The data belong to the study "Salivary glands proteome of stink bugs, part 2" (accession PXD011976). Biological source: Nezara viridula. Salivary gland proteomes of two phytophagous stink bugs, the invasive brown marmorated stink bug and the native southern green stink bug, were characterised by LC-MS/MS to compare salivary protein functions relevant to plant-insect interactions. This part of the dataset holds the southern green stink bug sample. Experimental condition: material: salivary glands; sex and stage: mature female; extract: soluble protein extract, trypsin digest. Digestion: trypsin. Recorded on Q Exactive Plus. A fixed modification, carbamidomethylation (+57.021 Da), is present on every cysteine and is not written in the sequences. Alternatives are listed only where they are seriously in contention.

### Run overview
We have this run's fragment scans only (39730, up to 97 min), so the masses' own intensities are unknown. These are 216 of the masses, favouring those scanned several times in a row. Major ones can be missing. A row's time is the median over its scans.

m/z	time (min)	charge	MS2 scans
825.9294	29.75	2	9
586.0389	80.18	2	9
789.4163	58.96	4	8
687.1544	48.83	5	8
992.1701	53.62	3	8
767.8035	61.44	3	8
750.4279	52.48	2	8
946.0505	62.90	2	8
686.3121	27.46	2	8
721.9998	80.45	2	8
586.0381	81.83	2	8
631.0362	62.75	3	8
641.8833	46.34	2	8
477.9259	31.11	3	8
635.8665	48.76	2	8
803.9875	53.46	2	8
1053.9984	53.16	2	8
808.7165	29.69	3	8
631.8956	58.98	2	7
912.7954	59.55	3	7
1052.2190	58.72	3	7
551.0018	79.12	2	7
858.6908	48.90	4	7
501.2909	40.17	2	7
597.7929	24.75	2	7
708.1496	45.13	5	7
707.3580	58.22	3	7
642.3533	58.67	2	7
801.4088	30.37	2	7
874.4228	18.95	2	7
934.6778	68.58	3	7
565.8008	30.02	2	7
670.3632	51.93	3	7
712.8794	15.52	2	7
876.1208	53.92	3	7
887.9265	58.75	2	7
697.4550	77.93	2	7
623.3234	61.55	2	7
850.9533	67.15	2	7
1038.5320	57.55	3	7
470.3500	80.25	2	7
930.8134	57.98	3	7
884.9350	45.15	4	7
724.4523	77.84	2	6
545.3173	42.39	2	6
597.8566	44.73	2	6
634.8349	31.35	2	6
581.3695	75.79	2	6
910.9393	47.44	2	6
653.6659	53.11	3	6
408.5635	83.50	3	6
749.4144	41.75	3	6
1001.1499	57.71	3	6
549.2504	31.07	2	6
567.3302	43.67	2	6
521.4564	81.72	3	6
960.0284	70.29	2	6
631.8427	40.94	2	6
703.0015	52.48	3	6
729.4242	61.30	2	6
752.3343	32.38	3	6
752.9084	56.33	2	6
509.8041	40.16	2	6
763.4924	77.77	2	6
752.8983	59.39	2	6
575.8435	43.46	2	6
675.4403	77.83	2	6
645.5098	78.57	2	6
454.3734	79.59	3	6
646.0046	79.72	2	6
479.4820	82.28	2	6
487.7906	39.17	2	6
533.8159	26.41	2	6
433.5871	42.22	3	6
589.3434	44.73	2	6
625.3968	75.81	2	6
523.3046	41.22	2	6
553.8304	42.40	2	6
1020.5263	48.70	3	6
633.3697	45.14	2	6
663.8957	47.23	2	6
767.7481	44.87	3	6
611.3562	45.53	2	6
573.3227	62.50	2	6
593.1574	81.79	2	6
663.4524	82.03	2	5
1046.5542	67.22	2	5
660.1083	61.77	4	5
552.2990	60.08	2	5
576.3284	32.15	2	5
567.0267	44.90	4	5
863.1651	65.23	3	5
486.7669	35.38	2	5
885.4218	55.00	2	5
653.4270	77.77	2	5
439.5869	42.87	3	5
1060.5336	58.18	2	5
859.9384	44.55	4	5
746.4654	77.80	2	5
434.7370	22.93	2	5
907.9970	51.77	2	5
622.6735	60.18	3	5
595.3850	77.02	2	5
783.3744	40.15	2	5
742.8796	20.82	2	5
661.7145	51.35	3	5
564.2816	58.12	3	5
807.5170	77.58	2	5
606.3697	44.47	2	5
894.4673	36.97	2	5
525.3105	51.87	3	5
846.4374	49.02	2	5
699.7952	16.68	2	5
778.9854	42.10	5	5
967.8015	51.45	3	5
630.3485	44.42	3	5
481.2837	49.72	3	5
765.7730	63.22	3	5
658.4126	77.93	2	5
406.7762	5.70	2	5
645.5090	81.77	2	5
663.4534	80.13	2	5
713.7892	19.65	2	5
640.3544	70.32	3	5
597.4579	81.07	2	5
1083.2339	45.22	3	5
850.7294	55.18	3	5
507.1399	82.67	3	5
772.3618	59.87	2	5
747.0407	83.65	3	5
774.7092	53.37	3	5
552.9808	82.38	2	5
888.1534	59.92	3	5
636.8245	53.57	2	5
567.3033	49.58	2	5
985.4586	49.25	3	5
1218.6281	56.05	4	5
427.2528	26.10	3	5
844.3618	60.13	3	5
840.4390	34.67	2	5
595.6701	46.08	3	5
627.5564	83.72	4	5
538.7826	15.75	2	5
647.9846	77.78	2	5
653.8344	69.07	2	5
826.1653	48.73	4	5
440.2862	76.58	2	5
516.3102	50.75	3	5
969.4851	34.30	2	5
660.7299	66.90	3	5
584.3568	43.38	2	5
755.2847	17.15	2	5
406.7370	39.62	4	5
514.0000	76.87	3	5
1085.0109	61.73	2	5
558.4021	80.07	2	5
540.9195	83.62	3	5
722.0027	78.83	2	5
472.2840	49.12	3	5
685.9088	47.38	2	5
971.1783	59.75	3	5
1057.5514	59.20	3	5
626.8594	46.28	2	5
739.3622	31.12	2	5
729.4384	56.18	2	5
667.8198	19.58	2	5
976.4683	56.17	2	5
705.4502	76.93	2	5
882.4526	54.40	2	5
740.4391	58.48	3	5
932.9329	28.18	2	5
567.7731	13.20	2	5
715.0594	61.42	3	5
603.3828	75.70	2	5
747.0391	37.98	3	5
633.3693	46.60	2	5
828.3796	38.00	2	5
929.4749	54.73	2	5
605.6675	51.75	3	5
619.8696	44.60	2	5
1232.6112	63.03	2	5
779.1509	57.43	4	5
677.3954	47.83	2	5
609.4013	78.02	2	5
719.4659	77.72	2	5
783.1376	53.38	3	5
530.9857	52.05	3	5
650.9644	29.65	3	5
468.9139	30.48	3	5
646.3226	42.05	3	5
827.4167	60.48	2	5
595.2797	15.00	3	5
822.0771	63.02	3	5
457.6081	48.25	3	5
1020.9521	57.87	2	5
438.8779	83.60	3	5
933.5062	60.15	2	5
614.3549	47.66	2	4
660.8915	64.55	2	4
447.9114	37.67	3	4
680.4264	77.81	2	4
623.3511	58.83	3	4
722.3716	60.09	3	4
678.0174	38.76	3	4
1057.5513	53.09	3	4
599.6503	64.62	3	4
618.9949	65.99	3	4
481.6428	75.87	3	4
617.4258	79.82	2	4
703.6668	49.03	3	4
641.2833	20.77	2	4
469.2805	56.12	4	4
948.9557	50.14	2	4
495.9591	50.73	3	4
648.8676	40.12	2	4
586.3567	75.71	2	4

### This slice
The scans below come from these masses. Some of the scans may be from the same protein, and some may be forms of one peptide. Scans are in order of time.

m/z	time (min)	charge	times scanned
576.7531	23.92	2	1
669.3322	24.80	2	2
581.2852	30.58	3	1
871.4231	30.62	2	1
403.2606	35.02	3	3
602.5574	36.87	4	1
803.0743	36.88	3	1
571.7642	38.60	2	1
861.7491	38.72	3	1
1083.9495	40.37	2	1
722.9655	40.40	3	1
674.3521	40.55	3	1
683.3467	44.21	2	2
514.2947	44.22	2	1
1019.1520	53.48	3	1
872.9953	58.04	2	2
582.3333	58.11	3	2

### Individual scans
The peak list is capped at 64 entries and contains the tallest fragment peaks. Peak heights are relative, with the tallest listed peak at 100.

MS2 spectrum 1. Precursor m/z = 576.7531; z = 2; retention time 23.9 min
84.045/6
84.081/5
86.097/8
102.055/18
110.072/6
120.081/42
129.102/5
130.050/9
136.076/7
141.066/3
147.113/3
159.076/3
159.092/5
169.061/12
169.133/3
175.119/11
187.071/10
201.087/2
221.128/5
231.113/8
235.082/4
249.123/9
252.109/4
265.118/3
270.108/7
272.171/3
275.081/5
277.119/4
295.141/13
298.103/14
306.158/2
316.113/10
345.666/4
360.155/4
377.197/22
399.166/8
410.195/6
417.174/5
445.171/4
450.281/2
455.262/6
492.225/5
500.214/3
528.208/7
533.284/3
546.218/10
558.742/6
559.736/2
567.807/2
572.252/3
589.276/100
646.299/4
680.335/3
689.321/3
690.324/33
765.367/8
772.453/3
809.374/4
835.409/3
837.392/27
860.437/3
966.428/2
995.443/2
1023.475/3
Peak labels: 175.119: y1 +R, 306.158: y2 +M, 377.197: y3 +A, 492.225: y4 +D, 589.276: y5 +P, 295.141: y5(2+), 690.324: y6 +T, 345.666: y6(2+), 837.392: y7 +F, 966.428: y8 +E, 187.071: b2 +EG, 316.113: b3 +E, 572.252: y5-NH3, 410.195: y7-H2O(2+), 169.061: b2-H2O, 298.103: b3-H2O, 445.171: b4-H2O, 546.218: b5-H2O, 102.055: a1, 159.076: a2, 221.128: FT-CO internal, 231.113: FT-H2O internal, 249.123: FT internal, 277.119: EF internal, 84.045: imm(E-H2O), 120.081: imm(F)
Rank 1: EGEFTPDAMR, 0.99
Source protein: Eukaryotic translation initiation factor 3 subunit H (NEZAVI_LOCUS480, A0A9P0H0U4)

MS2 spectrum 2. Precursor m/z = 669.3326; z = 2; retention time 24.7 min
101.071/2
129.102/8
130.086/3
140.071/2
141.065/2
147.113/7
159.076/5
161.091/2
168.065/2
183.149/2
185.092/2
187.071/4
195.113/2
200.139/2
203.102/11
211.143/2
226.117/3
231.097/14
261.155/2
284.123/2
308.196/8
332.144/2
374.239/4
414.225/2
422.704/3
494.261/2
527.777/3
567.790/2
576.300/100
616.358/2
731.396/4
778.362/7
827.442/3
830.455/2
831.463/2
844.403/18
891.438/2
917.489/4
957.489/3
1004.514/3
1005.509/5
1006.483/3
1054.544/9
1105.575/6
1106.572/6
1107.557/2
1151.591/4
Peak labels: 147.113: y1 +K, 261.155: y2 +N, 374.239: y3 +L, 844.403: y7, 422.704: y7(2+), 957.489: y8 +L, 1054.544: y9 +P, 527.777: y9(2+), 1151.591: y10 +P, 576.300: y10(2+), 187.071: b2 +GE, 284.123: b3 +P, 494.261: b5 +PL, 129.102: y1-H2O, 130.086: y1-NH3, 567.790: y10-NH3(2+), 159.076: a2, 183.149: PL-CO internal, 195.113: PP internal, 211.143: PL internal, 308.196: PPL internal
Rank 1: GEPPLPEEDLNK, 0.99
Source protein: Eukaryotic translation initiation factor 3 subunit H (NEZAVI_LOCUS480, A0A9P0H0U4)

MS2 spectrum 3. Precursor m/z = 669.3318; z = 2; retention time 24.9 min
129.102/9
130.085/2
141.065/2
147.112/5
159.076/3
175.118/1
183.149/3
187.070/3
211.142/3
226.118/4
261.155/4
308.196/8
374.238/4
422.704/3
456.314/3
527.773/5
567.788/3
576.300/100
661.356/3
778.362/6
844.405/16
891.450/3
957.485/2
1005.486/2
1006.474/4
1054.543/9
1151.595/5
The same precursor as scan 2 and at about the same time. The peaks in common include that scan's y3, y7, y7(2+), y8, y9, y9(2+), y10 and y10(2+).
Peak labels: 147.112: y1 +K, 261.155: y2 +N, 374.238: y3 +L, 844.405: y7, 422.704: y7(2+), 957.485: y8 +L, 1054.543: y9 +P, 527.773: y9(2+), 1151.595: y10 +P, 576.300: y10(2+), 187.070: b2 +GE, 129.102: y1-H2O, 130.085: y1-NH3, 567.788: y10-NH3(2+), 159.076: a2, 183.149: PL-CO internal, 211.142: PL internal, 308.196: PPL internal
Rank 1: GEPPLPEEDLNK, 0.99
Source protein: Eukaryotic translation initiation factor 3 subunit H (NEZAVI_LOCUS480, A0A9P0H0U4)

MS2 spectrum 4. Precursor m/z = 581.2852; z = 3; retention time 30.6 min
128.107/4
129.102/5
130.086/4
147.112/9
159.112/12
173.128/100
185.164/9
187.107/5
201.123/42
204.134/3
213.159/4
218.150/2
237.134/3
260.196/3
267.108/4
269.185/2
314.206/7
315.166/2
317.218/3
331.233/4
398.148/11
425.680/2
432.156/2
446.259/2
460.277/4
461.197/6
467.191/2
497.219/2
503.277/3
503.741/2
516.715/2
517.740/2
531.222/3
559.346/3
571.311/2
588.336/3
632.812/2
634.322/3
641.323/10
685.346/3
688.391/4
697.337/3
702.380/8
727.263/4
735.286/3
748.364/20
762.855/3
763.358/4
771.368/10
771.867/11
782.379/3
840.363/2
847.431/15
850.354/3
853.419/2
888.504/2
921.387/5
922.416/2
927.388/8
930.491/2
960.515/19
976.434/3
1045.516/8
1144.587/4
Peak labels: 147.112: y1 +K, 260.196: y2 +I, 331.233: y3 +A, 460.277: y4 +E, 588.336: y5 +Q, 702.380: y6 +N, 930.491: y8 +DL, 1045.516: y9 +D, 1144.587: y10 +V, 641.323: y11(2+) +H, 771.368: y13(2+) +ME, 201.123: b2 +SL, 697.337: b6, 927.388: b8 +DD, 129.102: y1-H2O, 130.086: y1-NH3, 314.206: y3-NH3, 571.311: y5-NH3, 685.346: y6-NH3, 632.812: y11-NH3(2+), 762.855: y13-NH3(2+), 173.128: a2, 237.134: HV internal, 267.108: EH internal, 398.148: MEH internal, 467.191: HVDD internal, 497.219: MEHV internal, 763.358: y13-NH3(2+) 13C, 771.867: y13(2+) 13C
Rank 1: SLMEHVDDLNQEAIK, 0.99
Source protein: Eukaryotic translation initiation factor 3 subunit H (NEZAVI_LOCUS480, A0A9P0H0U4)
Apparently also in the isolation window: TVIVNMADVAK/2 at m/z 580.82, with 218.150: y2, 317.218: y3, 634.322: y6, 748.364: y7, 847.431: y8, 960.515: y9

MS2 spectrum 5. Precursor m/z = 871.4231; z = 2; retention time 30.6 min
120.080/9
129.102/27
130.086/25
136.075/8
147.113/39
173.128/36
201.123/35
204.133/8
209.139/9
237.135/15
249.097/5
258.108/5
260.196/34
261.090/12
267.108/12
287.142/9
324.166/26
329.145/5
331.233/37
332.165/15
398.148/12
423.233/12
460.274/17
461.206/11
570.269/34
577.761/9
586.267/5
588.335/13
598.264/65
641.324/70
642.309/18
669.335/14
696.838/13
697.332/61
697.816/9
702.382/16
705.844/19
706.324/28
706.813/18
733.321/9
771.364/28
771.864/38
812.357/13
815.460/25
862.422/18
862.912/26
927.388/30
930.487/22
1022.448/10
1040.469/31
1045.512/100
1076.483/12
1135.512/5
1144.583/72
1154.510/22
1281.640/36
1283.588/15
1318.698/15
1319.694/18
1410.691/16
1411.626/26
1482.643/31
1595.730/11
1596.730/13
Same neutral mass as scan 4, in a different charge state and at about the same time. Shared peaks include scan 4's y4, y5, y6, y8, y9, y10, y11(2+) and y13(2+).
Peak labels: 147.113: y1 +K, 260.196: y2 +I, 331.233: y3 +A, 460.274: y4 +E, 588.335: y5 +Q, 702.382: y6 +N, 815.460: y7 +L, 930.487: y8 +D, 1045.512: y9 +D, 1144.583: y10 +V, 1281.640: y11 +H, 641.324: y11(2+), 1410.691: y12 +E, 705.844: y12(2+), 771.364: y13(2+) +M, 201.123: b2 +SL, 332.165: b3 +M, 461.206: b4 +E, 598.264: b5 +H, 697.332: b6 +V, 812.357: b7 +D, 927.388: b8 +D, 1040.469: b9 +L, 1154.510: b10 +N, 577.761: b10(2+), 1411.626: b12 +QE, 1482.643: b13 +A, 1595.730: b14 +I, 129.102: y1-H2O, 130.086: y1-NH3, 696.838: y12-H2O(2+), 1022.448: b9-H2O, 733.321: b13-NH3(2+), 173.128: a2, 570.269: a5, 669.335: a6, 862.422: precursor-H2O(2+), 862.912: precursor-NH3(2+), 209.139: HV-CO internal, 237.135: HV internal, 249.097: EH-H2O internal, 258.108: QE internal, 261.090: ME internal, 267.108: EH internal, 329.145: QEA internal, 398.148: MEH internal, 771.864: y13(2+) 13C, 1596.730: b14 13C
Rank 1: SLMEHVDDLNQEAIK, 0.99
Source protein: Eukaryotic translation initiation factor 3 subunit H (NEZAVI_LOCUS480, A0A9P0H0U4)

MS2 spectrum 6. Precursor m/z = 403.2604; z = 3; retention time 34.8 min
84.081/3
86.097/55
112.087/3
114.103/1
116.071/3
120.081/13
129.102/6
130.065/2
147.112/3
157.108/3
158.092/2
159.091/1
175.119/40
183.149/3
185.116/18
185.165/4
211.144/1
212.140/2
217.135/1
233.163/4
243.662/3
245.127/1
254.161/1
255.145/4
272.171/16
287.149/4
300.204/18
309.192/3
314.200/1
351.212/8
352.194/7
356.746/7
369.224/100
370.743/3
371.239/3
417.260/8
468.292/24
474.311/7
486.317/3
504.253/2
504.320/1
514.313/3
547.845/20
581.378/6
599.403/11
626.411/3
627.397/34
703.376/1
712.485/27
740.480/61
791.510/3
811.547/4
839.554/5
Peak labels: 175.119: y1 +R, 272.171: y2 +P, 369.224: y3 +P, 185.116: y3(2+), 468.292: y4 +V, 581.378: y5 +L, 791.510: y7 +PI, 474.311: y8(2+) +R, 547.845: y9(2+) +F, 417.260: b3 +LFR, 514.313: b4 +P, 627.397: b5 +I, 314.200: b5(2+), 740.480: b6 +L, 370.743: b6(2+), 839.554: b7 +V, 157.108: y1-H2O, 158.092: y1-NH3, 254.161: y2-H2O, 255.145: y2-NH3, 351.212: y3-H2O, 352.194: y3-NH3, 233.163: a2, 486.317: a4, 599.403: a5, 712.485: a6, 183.149: PI-CO internal, 211.144: PI internal, 86.097: imm(L/I), 112.087: imm(R-NH3), 120.081: imm(F)
Rank 1: LFRPILVPPR, 0.99
Source protein: Eukaryotic translation initiation factor 3 subunit H (NEZAVI_LOCUS480, A0A9P0H0U4)

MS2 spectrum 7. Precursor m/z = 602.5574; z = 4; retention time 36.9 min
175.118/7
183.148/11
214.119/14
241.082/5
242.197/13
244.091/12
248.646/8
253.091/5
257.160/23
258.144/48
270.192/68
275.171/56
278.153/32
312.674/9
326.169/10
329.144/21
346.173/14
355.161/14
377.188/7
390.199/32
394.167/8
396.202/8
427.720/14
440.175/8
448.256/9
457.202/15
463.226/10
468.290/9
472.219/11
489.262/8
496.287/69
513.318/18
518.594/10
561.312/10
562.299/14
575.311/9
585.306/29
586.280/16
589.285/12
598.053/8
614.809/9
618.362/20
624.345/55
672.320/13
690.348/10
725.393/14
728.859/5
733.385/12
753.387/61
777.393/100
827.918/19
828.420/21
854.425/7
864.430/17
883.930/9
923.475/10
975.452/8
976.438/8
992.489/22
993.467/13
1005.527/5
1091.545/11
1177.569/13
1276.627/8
Peak labels: 278.153: y2 +MK, 448.256: y4 +AV, 618.362: y6 +GL, 733.385: y7 +D, 864.430: y8 +M, 992.489: y9 +Q, 1091.545: y10 +V, 614.809: y11(2+) +H, 672.320: y12(2+) +D, 728.859: y13(2+) +I, 777.393: y14(2+) +P, 518.594: y14(3+), 827.918: y15(2+) +T, 270.192: b2 +RI, 496.287: b4 +PE, 248.646: b4(2+), 624.345: b5 +Q, 312.674: b5(2+), 753.387: b6 +E, 854.425: b7 +T, 427.720: b7(2+), 975.452: y9-NH3, 883.930: y16-NH3(2+), 175.118: b3-H2O(2+), 242.197: a2, 468.290: a4, 725.393: a6, 598.053: precursor-H2O(4+), 253.091: DH internal, 326.169: PID internal, 355.161: PEQ internal, 463.226: PIDH internal, 562.299: PIDHV internal, 828.420: y15(2+) 13C
Rank 1: RIPEQETPIDHVQMDGLAVMK, 0.99
Source protein: Eukaryotic translation initiation factor 3 subunit H (NEZAVI_LOCUS480, A0A9P0H0U4)

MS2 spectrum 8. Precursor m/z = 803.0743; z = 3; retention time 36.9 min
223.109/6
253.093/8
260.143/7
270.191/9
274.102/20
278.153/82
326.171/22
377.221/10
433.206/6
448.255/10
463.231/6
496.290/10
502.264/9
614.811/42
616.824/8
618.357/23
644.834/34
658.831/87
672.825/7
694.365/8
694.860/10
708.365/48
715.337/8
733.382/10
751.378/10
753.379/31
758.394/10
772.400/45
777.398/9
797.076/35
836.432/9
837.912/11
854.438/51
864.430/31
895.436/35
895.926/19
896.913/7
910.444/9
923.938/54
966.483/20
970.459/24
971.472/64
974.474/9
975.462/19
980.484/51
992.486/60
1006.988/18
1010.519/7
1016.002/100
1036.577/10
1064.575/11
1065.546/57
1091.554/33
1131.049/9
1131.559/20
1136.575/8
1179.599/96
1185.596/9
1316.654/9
The same neutral mass as scan 7, at another charge and at about the same time. The peaks in common include scan 7's y4, y6, y7, y8, y9, y10, y11(2+) and y14(2+).
Peak labels: 278.153: y2 +MK, 377.221: y3 +V, 448.255: y4 +A, 618.357: y6 +GL, 733.382: y7 +D, 864.430: y8 +M, 992.486: y9 +Q, 1091.554: y10 +V, 614.811: y11(2+) +H, 777.398: y14(2+) +PID, 270.191: b2 +RI, 496.290: b4 +PE, 753.379: b6 +QE, 854.438: b7 +T, 1064.575: b9 +PI, 1179.599: b10 +D, 1316.654: b11 +H, 658.831: b11(2+), 708.365: b12(2+) +V, 772.400: b13(2+) +Q, 837.912: b14(2+) +M, 895.436: b15(2+) +D, 923.938: b16(2+) +G, 980.484: b17(2+) +L, 1016.002: b18(2+) +A, 1065.546: b19(2+) +V, 1131.049: b20(2+) +M, 260.143: y2-H2O, 974.474: y9-H2O, 975.462: y9-NH3, 836.432: b7-H2O, 971.472: b17-H2O(2+), 1006.988: b18-H2O(2+), 1036.577: a9, 797.076: precursor-H2O(3+), 253.093: DH internal, 326.171: PID internal, 463.231: PIDH internal, 1131.559: b20(2+) 13C
Rank 1: RIPEQETPIDHVQMDGLAVMK, 0.99
Source protein: Eukaryotic translation initiation factor 3 subunit H (NEZAVI_LOCUS480, A0A9P0H0U4)

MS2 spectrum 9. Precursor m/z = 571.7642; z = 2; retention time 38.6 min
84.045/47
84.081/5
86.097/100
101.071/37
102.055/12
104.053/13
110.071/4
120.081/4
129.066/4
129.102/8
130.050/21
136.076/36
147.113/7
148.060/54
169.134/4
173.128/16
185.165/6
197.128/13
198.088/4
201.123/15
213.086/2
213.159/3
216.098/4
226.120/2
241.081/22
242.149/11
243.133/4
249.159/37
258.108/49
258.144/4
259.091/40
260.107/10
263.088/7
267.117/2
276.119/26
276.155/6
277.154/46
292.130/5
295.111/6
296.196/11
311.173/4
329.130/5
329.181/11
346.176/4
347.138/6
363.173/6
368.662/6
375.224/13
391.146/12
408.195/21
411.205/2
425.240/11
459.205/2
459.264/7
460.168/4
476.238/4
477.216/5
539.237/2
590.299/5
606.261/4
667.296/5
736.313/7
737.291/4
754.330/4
Peak labels: 148.060: y1 +E, 276.119: y2 +Q, 476.238: y4 +SL, 277.154: b2 +LY, 408.195: b3 +M, 539.237: b4 +M, 667.296: b5 +Q, 754.330: b6 +S, 130.050: y1-H2O, 258.108: y2-H2O, 259.091: y2-NH3, 459.205: y4-NH3, 736.313: b6-H2O, 737.291: b6-NH3, 249.159: a2, 173.128: SL-CO internal, 198.088: QS-H2O internal, 201.123: SL internal, 216.098: QS internal, 242.149: LQ internal, 260.107: MQ internal, 263.088: MM internal, 267.117: YM-CO internal, 295.111: YM internal, 311.173: QSL-H2O internal, 329.130: MQS-H2O internal, 329.181: QSL internal, 347.138: MQS internal, 391.146: MMQ internal, 84.045: imm(E-H2O), 86.097: imm(L/I), 101.071: imm(Q), 102.055: imm(E), 104.053: imm(M), 136.076: imm(Y)
Rank 1: LYMMQSLQE, 0.99
Source protein: Eukaryotic translation initiation factor 3 subunit H (NEZAVI_LOCUS480, A0A9P0H0U4)

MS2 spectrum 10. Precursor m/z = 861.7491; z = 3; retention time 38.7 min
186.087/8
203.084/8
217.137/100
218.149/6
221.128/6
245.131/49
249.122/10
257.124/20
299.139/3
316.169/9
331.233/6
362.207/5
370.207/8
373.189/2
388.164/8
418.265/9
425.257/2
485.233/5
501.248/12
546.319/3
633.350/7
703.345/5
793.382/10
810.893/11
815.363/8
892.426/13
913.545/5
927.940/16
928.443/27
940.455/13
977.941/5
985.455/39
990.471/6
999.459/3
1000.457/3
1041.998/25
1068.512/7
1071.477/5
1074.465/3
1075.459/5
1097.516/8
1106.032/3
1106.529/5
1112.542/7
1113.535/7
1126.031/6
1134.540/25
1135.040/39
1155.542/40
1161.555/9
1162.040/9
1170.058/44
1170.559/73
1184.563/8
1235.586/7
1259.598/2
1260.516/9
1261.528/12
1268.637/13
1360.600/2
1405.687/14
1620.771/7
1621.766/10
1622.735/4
Peak labels: 218.149: y2 +AK, 331.233: y3 +L, 418.265: y4 +S, 546.319: y5 +Q, 633.350: y6 +S, 793.382: y7 +C, 940.455: y8 +F, 1068.512: y9 +Q, 1155.542: y10 +S, 1268.637: y11 +I, 1405.687: y12 +H, 703.345: y12(2+), 1620.771: y14 +SQ, 810.893: y14(2+), 892.426: y15(2+) +Y, 927.940: y16(2+) +A, 985.455: y17(2+) +D, 1041.998: y18(2+) +I, 1106.032: y19(2+) +Q, 1134.540: y20(2+) +G, 1170.058: y21(2+) +A, 1235.586: y22(2+) +M, 245.131: b2 +IM, 316.169: b3 +A, 373.189: b4 +G, 501.248: b5 +Q, 1097.516: y19-NH3(2+), 1126.031: y20-NH3(2+), 1161.555: y21-NH3(2+), 217.137: a2, 186.087: GQ internal, 203.084: MA internal, 257.124: AGQ internal, 370.207: AGQI internal, 388.164: MAGQ internal, 928.443: y16(2+) 13C, 1106.529: y19(2+) 13C, 1135.040: y20(2+) 13C, 1170.559: y21(2+) 13C, 1621.766: y14 13C
Rank 1: IMAGQIDAYSQHISQFCSQSLAK, 0.99
Source protein: Eukaryotic translation initiation factor 3 subunit H (NEZAVI_LOCUS480, A0A9P0H0U4)

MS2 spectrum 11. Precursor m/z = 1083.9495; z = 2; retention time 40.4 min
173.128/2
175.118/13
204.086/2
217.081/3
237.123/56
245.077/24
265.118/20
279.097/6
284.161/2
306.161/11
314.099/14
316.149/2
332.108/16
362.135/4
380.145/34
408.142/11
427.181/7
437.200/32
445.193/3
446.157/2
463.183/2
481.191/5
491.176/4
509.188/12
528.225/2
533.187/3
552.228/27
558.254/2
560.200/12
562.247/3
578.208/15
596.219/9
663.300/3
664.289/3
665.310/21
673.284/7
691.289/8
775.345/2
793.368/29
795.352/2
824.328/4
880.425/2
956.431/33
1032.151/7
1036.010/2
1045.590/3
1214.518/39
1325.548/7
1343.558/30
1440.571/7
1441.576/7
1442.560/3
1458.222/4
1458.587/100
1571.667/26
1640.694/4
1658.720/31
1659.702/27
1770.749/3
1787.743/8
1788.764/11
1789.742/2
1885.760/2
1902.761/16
Peak labels: 175.118: y1 +R, 306.161: y2 +M, 437.200: y3 +M, 552.228: y4 +D, 665.310: y5 +L, 793.368: y6 +Q, 956.431: y7 +Y, 1214.518: y9 +EE, 1343.558: y10 +E, 1458.587: y11 +D, 1571.667: y12 +I, 1787.743: y14 +ES, 1902.761: y15 +D, 265.118: b2 +TY, 380.145: b3 +D, 509.188: b4 +E, 596.219: b5 +S, 824.328: b7 +ID, 1325.548: y10-H2O, 1440.571: y11-H2O, 1640.694: y13-H2O, 1885.760: y15-NH3, 362.135: b3-H2O, 491.176: b4-H2O, 578.208: b5-H2O, 691.289: b6-H2O, 237.123: a2, 481.191: a4, 217.081: ES internal, 245.077: DE internal, 279.097: YD internal, 314.099: DES-H2O internal, 316.149: SID internal, 332.108: DES internal, 408.142: YDE internal, 445.193: DESI internal, 1441.576: y11-H2O 13C
Rank 1: TYDESIDEEEYQLDMMR, 0.99
Source protein: Eukaryotic translation initiation factor 3 subunit H (NEZAVI_LOCUS480, A0A9P0H0U4)

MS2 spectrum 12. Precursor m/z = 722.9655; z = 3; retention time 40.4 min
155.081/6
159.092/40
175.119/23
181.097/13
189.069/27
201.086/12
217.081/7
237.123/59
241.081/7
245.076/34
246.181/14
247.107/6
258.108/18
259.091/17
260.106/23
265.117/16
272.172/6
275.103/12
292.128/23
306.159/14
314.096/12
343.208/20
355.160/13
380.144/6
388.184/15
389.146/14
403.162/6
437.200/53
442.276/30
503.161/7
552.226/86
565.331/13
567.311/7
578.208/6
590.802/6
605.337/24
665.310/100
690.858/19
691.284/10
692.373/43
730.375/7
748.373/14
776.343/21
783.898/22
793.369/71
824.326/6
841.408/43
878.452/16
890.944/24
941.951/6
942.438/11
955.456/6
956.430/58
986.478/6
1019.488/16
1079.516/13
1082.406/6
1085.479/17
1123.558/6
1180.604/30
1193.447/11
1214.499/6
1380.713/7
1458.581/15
The same neutral mass as scan 11, at another charge and at about the same time. The peaks in common include scan 11's y1, y2, y3, y4, y5, y6, y7 and y11.
Peak labels: 175.119: y1 +R, 306.159: y2 +M, 437.200: y3 +M, 552.226: y4 +D, 665.310: y5 +L, 793.369: y6 +Q, 956.430: y7 +Y, 1085.479: y8 +E, 1458.581: y11 +DEE, 265.117: b2 +TY, 380.144: b3 +D, 824.326: b7, 1082.406: b9 +EE, 776.343: y6-NH3, 388.184: y6-H2O(2+), 247.107: b2-H2O, 578.208: b5-H2O, 691.284: b6-H2O, 1193.447: b10-H2O, 237.123: a2, 217.081: ES internal, 241.081: EE-H2O internal, 245.076: DE internal, 259.091: EE internal, 292.128: YQ internal, 503.161: DEEE internal
Rank 1: TYDESIDEEEYQLDMMR, 0.99
Source protein: Eukaryotic translation initiation factor 3 subunit H (NEZAVI_LOCUS480, A0A9P0H0U4)
Apparently also in the isolation window: YPGAELVWAQEEHKNQGAWSYVAPR/4 at m/z 722.36, with 272.172: y2, 343.208: y3, 442.276: y4, 605.337: y5, 692.373: y6, 730.375: b7, 878.452: y7

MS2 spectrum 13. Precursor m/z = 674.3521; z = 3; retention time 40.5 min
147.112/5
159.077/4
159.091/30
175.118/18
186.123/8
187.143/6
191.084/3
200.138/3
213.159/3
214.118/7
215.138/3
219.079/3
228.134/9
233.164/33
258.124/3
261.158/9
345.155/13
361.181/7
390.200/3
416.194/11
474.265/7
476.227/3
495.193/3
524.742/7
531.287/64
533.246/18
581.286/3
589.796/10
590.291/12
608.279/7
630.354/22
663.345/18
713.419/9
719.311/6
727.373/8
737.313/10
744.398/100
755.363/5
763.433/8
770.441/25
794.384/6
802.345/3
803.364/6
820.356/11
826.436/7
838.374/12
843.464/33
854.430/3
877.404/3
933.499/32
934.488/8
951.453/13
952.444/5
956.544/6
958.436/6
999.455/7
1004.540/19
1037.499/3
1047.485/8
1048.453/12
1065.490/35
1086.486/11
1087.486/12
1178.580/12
Peak labels: 175.118: y1 +R, 361.181: y3 +AD, 474.265: y4 +L, 531.287: y5 +G, 630.354: y6 +V, 744.398: y7 +N, 843.464: y8 +V, 956.544: y9 +L, 495.193: b4, 608.279: b5 +L, 737.313: b6 +E, 838.374: b7 +T, 951.453: b8 +L, 476.227: b8(2+), 1065.490: b9 +N, 533.246: b9(2+), 1178.580: b10 +L, 589.796: b10(2+), 727.373: y7-NH3, 826.436: y8-NH3, 719.311: b6-H2O, 820.356: b7-H2O, 1047.485: b9-H2O, 1048.453: b9-NH3, 524.742: b9-NH3(2+), 581.286: b10-NH3(2+), 1037.499: a9, 186.123: VN-CO internal, 187.143: TL-CO internal, 200.138: LN-CO internal, 213.159: LV internal, 214.118: VN internal, 215.138: TL internal, 228.134: LN internal
Rank 1: ENNHLETLNLVNVGLADR, 0.99
Source protein: Tropomodulin (NEZAVI_LOCUS15897, A0A9P0HU57)
Apparently also in the isolation window: TGWAYGPENLIK/2 at m/z 674.85, with 147.112: y1, 159.077: b2, 345.155: b3, 416.194: b4, 713.419: y6, 770.441: y7, 933.499: y8, 1004.540: y9

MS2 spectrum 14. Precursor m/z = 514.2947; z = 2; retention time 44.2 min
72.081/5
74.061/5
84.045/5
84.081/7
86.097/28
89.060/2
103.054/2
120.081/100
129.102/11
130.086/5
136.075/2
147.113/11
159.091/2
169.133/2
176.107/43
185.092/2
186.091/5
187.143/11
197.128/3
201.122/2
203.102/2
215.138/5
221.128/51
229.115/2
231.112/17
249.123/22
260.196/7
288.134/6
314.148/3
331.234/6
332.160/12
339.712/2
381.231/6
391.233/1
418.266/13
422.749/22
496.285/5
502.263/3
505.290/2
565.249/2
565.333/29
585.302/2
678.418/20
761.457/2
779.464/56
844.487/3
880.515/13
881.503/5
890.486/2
Peak labels: 147.113: y1 +K, 260.196: y2 +L, 331.234: y3 +A, 418.266: y4 +S, 565.333: y5 +F, 678.418: y6 +L, 339.712: y6(2+), 779.464: y7 +T, 880.515: y8 +T, 249.123: b2 +FT, 129.102: y1-H2O, 130.086: y1-NH3, 201.122: y4-NH3(2+), 761.457: y7-H2O, 381.231: y7-H2O(2+), 231.112: b2-H2O, 332.160: b3-H2O, 221.128: a2, 505.290: precursor-H2O(2+), 185.092: TT-H2O internal, 187.143: TL-CO internal, 197.128: TL-H2O internal, 203.102: TT internal, 215.138: TL internal, 74.061: imm(T), 84.081: imm(K-NH3), 86.097: imm(L/I), 120.081: imm(F)
Rank 1: FTTLFSALK, 0.99
Source protein: Tropomodulin (NEZAVI_LOCUS15897, A0A9P0HU57)

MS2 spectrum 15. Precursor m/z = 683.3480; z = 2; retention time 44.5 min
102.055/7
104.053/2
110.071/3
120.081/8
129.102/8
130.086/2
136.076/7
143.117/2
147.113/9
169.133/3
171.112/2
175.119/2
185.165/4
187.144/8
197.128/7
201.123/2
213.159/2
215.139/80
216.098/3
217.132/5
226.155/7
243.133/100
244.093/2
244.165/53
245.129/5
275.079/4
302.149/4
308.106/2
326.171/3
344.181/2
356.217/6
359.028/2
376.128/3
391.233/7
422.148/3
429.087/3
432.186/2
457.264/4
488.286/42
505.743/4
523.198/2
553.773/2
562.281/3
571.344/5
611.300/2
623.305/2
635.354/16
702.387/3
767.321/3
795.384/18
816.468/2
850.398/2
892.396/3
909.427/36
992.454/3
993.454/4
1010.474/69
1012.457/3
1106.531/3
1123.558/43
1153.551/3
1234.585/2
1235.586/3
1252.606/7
Peak labels: 147.113: y1 +K, 244.165: y2 +P, 391.233: y3 +F, 488.286: y4 +P, 635.354: y5 +F, 795.384: y6 +C, 909.427: y7 +N, 1010.474: y8 +T, 505.743: y8(2+), 1123.558: y9 +I, 562.281: y9(2+), 1252.606: y10 +E, 243.133: b2 +LE, 356.217: b3 +I, 457.264: b4 +T, 129.102: y1-H2O, 130.086: y1-NH3, 226.155: y2-H2O, 892.396: y7-NH3, 993.454: y8-NH3, 1106.531: y9-NH3, 553.773: y9-NH3(2+), 1234.585: y10-H2O, 215.139: a2, 216.098: TN internal, 217.132: FP-CO internal, 245.129: FP internal, 275.079: NC internal, 308.106: CF internal, 326.171: EIT-H2O internal, 344.181: EIT internal, 376.128: TNC internal, 422.148: NCF internal, 523.198: TNCF internal, 102.055: imm(E), 120.081: imm(F), 1235.586: y10-H2O 13C
Rank 1: LEITNCFPFPK, 0.99
Source protein: Eukaryotic translation initiation factor 3 subunit H (NEZAVI_LOCUS480, A0A9P0H0U4)

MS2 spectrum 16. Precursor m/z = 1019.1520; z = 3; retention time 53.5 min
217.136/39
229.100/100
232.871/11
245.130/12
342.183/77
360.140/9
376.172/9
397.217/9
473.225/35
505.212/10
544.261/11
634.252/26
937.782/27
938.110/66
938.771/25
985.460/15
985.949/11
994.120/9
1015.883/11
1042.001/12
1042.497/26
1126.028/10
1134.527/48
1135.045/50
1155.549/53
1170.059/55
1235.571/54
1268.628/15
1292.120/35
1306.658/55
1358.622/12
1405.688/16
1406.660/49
Relative to scan 10, the neutral mass is about 472.21 Da heavier. The peaks in common include scan 10's y10, y11, y12, y17(2+), y18(2+), y20(2+), y21(2+) and y22(2+).
Peak labels: 1155.549: y10, 1268.628: y11 +I, 1405.688: y12 +H, 985.460: y17(2+), 1042.001: y18(2+) +I, 1134.527: y20(2+) +GQ, 1170.059: y21(2+) +A, 1235.571: y22(2+) +M, 1292.120: y23(2+) +I, 937.782: y25(3+) +PM, 245.130: b2 +LM, 342.183: b3 +P, 473.225: b4 +M, 1126.028: y20-NH3(2+), 985.949: b18-NH3(2+), 217.136: a2, 229.100: MP internal, 360.140: MPM internal, 376.172: MIM internal, 544.261: PMIMA internal, 938.110: y25(3+) 13C, 1042.497: y18(2+) 13C
Rank 1: LMPMIMAGQIDAYSQHISQFCSQSLAK, 0.90
Source protein: Eukaryotic translation initiation factor 3 subunit H (NEZAVI_LOCUS480, A0A9P0H0U4)

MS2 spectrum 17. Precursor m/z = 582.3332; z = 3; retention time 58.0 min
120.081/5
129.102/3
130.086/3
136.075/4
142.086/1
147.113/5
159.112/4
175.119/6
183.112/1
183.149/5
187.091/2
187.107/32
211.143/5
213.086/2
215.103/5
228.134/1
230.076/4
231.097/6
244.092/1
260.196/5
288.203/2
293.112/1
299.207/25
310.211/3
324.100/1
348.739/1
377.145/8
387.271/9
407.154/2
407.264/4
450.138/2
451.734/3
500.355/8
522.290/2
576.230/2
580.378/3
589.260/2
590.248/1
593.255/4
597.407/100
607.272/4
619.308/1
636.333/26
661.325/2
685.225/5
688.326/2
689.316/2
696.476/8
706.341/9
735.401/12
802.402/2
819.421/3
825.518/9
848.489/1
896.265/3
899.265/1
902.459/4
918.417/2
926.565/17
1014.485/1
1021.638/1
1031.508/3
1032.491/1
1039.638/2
Peak labels: 175.119: y1 +R, 288.203: y2 +I, 387.271: y3 +V, 500.355: y4 +L, 597.407: y5 +P, 299.207: y5(2+), 696.476: y6 +V, 348.739: y6(2+), 825.518: y7 +E, 926.565: y8 +T, 187.107: b2 +VS, 593.255: b5 +YEN, 706.341: b6 +L, 819.421: b7 +L, 580.378: y5-NH3, 1021.638: y9-H2O, 576.230: b5-NH3, 688.326: b6-H2O, 689.316: b6-NH3, 802.402: b7-NH3, 902.459: b8-H2O, 1031.508: b9-H2O, 1032.491: b9-NH3, 159.112: a2, 183.149: PL-CO internal, 211.143: PL internal, 213.086: TE-H2O internal, 228.134: NL internal, 231.097: TE internal, 244.092: EN internal, 293.112: YE internal, 310.211: VPL internal, 407.154: YEN internal, 136.075: imm(Y)
Rank 1: VSYENLLTEVPLVIR, 0.99
Source protein: Eukaryotic translation initiation factor 3 subunit H (NEZAVI_LOCUS480, A0A9P0H0U4)

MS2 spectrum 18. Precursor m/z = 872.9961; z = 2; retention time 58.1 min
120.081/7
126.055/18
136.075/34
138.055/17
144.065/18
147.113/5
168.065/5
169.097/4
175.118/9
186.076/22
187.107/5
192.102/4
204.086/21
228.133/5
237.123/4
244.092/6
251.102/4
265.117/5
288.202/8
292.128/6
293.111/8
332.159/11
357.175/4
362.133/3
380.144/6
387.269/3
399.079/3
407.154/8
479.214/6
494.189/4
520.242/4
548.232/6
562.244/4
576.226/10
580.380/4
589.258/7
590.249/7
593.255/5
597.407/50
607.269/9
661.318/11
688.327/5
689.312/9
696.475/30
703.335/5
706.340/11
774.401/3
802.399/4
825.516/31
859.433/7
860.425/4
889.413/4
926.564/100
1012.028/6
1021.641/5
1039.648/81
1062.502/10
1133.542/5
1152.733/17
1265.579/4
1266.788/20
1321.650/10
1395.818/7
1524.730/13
The same neutral mass as scan 17, in a different charge state and at about the same time. Shared peaks include scan 17's b6, y1, y2, y3, y5, y6, y7 and y8.
Peak labels: 175.118: y1 +R, 288.202: y2 +I, 387.269: y3 +V, 597.407: y5 +PL, 696.475: y6 +V, 825.516: y7 +E, 926.564: y8 +T, 1039.648: y9 +L, 1152.733: y10 +L, 1395.818: y12 +EN, 187.107: b2 +VS, 479.214: b4 +YE, 593.255: b5 +N, 706.340: b6 +L, 580.380: y5-NH3, 1021.641: y9-H2O, 169.097: b2-H2O, 332.159: b3-H2O, 576.226: b5-NH3, 688.327: b6-H2O, 689.312: b6-NH3, 802.399: b7-NH3, 228.133: NL internal, 244.092: EN internal, 251.102: SY internal, 265.117: YE-CO internal, 293.111: YE internal, 357.175: ENL internal, 362.133: SYE-H2O internal, 380.144: SYE internal, 407.154: YEN internal, 494.189: SYEN internal, 520.242: YENL internal, 136.075: imm(Y)
Rank 1: VSYENLLTEVPLVIR, 0.99
Source protein: Eukaryotic translation initiation factor 3 subunit H (NEZAVI_LOCUS480, A0A9P0H0U4)

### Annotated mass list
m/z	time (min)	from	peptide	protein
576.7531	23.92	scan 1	EGEFTPDAMR	Eukaryotic translation initiation factor 3 subunit H (A0A9P0H0U4)
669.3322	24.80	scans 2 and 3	GEPPLPEEDLNK	Eukaryotic translation initiation factor 3 subunit H (A0A9P0H0U4)
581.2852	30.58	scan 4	SLMEHVDDLNQEAIK	Eukaryotic translation initiation factor 3 subunit H (A0A9P0H0U4)
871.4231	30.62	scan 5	SLMEHVDDLNQEAIK	Eukaryotic translation initiation factor 3 subunit H (A0A9P0H0U4)
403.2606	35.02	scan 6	LFRPILVPPR	Eukaryotic translation initiation factor 3 subunit H (A0A9P0H0U4)
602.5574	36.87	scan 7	RIPEQETPIDHVQMDGLAVMK	Eukaryotic translation initiation factor 3 subunit H (A0A9P0H0U4)
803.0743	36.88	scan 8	RIPEQETPIDHVQMDGLAVMK	Eukaryotic translation initiation factor 3 subunit H (A0A9P0H0U4)
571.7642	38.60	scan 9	LYMMQSLQE	Eukaryotic translation initiation factor 3 subunit H (A0A9P0H0U4)
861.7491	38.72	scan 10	IMAGQIDAYSQHISQFCSQSLAK	Eukaryotic translation initiation factor 3 subunit H (A0A9P0H0U4)
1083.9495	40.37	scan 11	TYDESIDEEEYQLDMMR	Eukaryotic translation initiation factor 3 subunit H (A0A9P0H0U4)
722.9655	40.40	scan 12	TYDESIDEEEYQLDMMR	Eukaryotic translation initiation factor 3 subunit H (A0A9P0H0U4)
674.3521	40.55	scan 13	ENNHLETLNLVNVGLADR	Tropomodulin (A0A9P0HU57)
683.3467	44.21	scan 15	LEITNCFPFPK	Eukaryotic translation initiation factor 3 subunit H (A0A9P0H0U4)
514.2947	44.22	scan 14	FTTLFSALK	Tropomodulin (A0A9P0HU57)
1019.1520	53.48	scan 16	LMPMIMAGQIDAYSQHISQFCSQSLAK	Eukaryotic translation initiation factor 3 subunit H (A0A9P0H0U4)
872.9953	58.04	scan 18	VSYENLLTEVPLVIR	Eukaryotic translation initiation factor 3 subunit H (A0A9P0H0U4)
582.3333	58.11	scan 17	VSYENLLTEVPLVIR	Eukaryotic translation initiation factor 3 subunit H (A0A9P0H0U4)

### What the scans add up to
- Scans 1, 2, 3, 4, 5, 6, 7, 8, 9, 10, 11, 12, 15, 16, 17 and 18: 11 peptides of Eukaryotic translation initiation factor 3 subunit H (NEZAVI_LOCUS480, A0A9P0H0U4). These scans cover residues 4-24, 53-80, 154-163, 167-181, 218-232 and 265-322 of its 322 residues.
- Scans 13 and 14: 2 peptides of Tropomodulin (NEZAVI_LOCUS15897, A0A9P0HU57). These scans cover residues 220-246 of its 428 residues.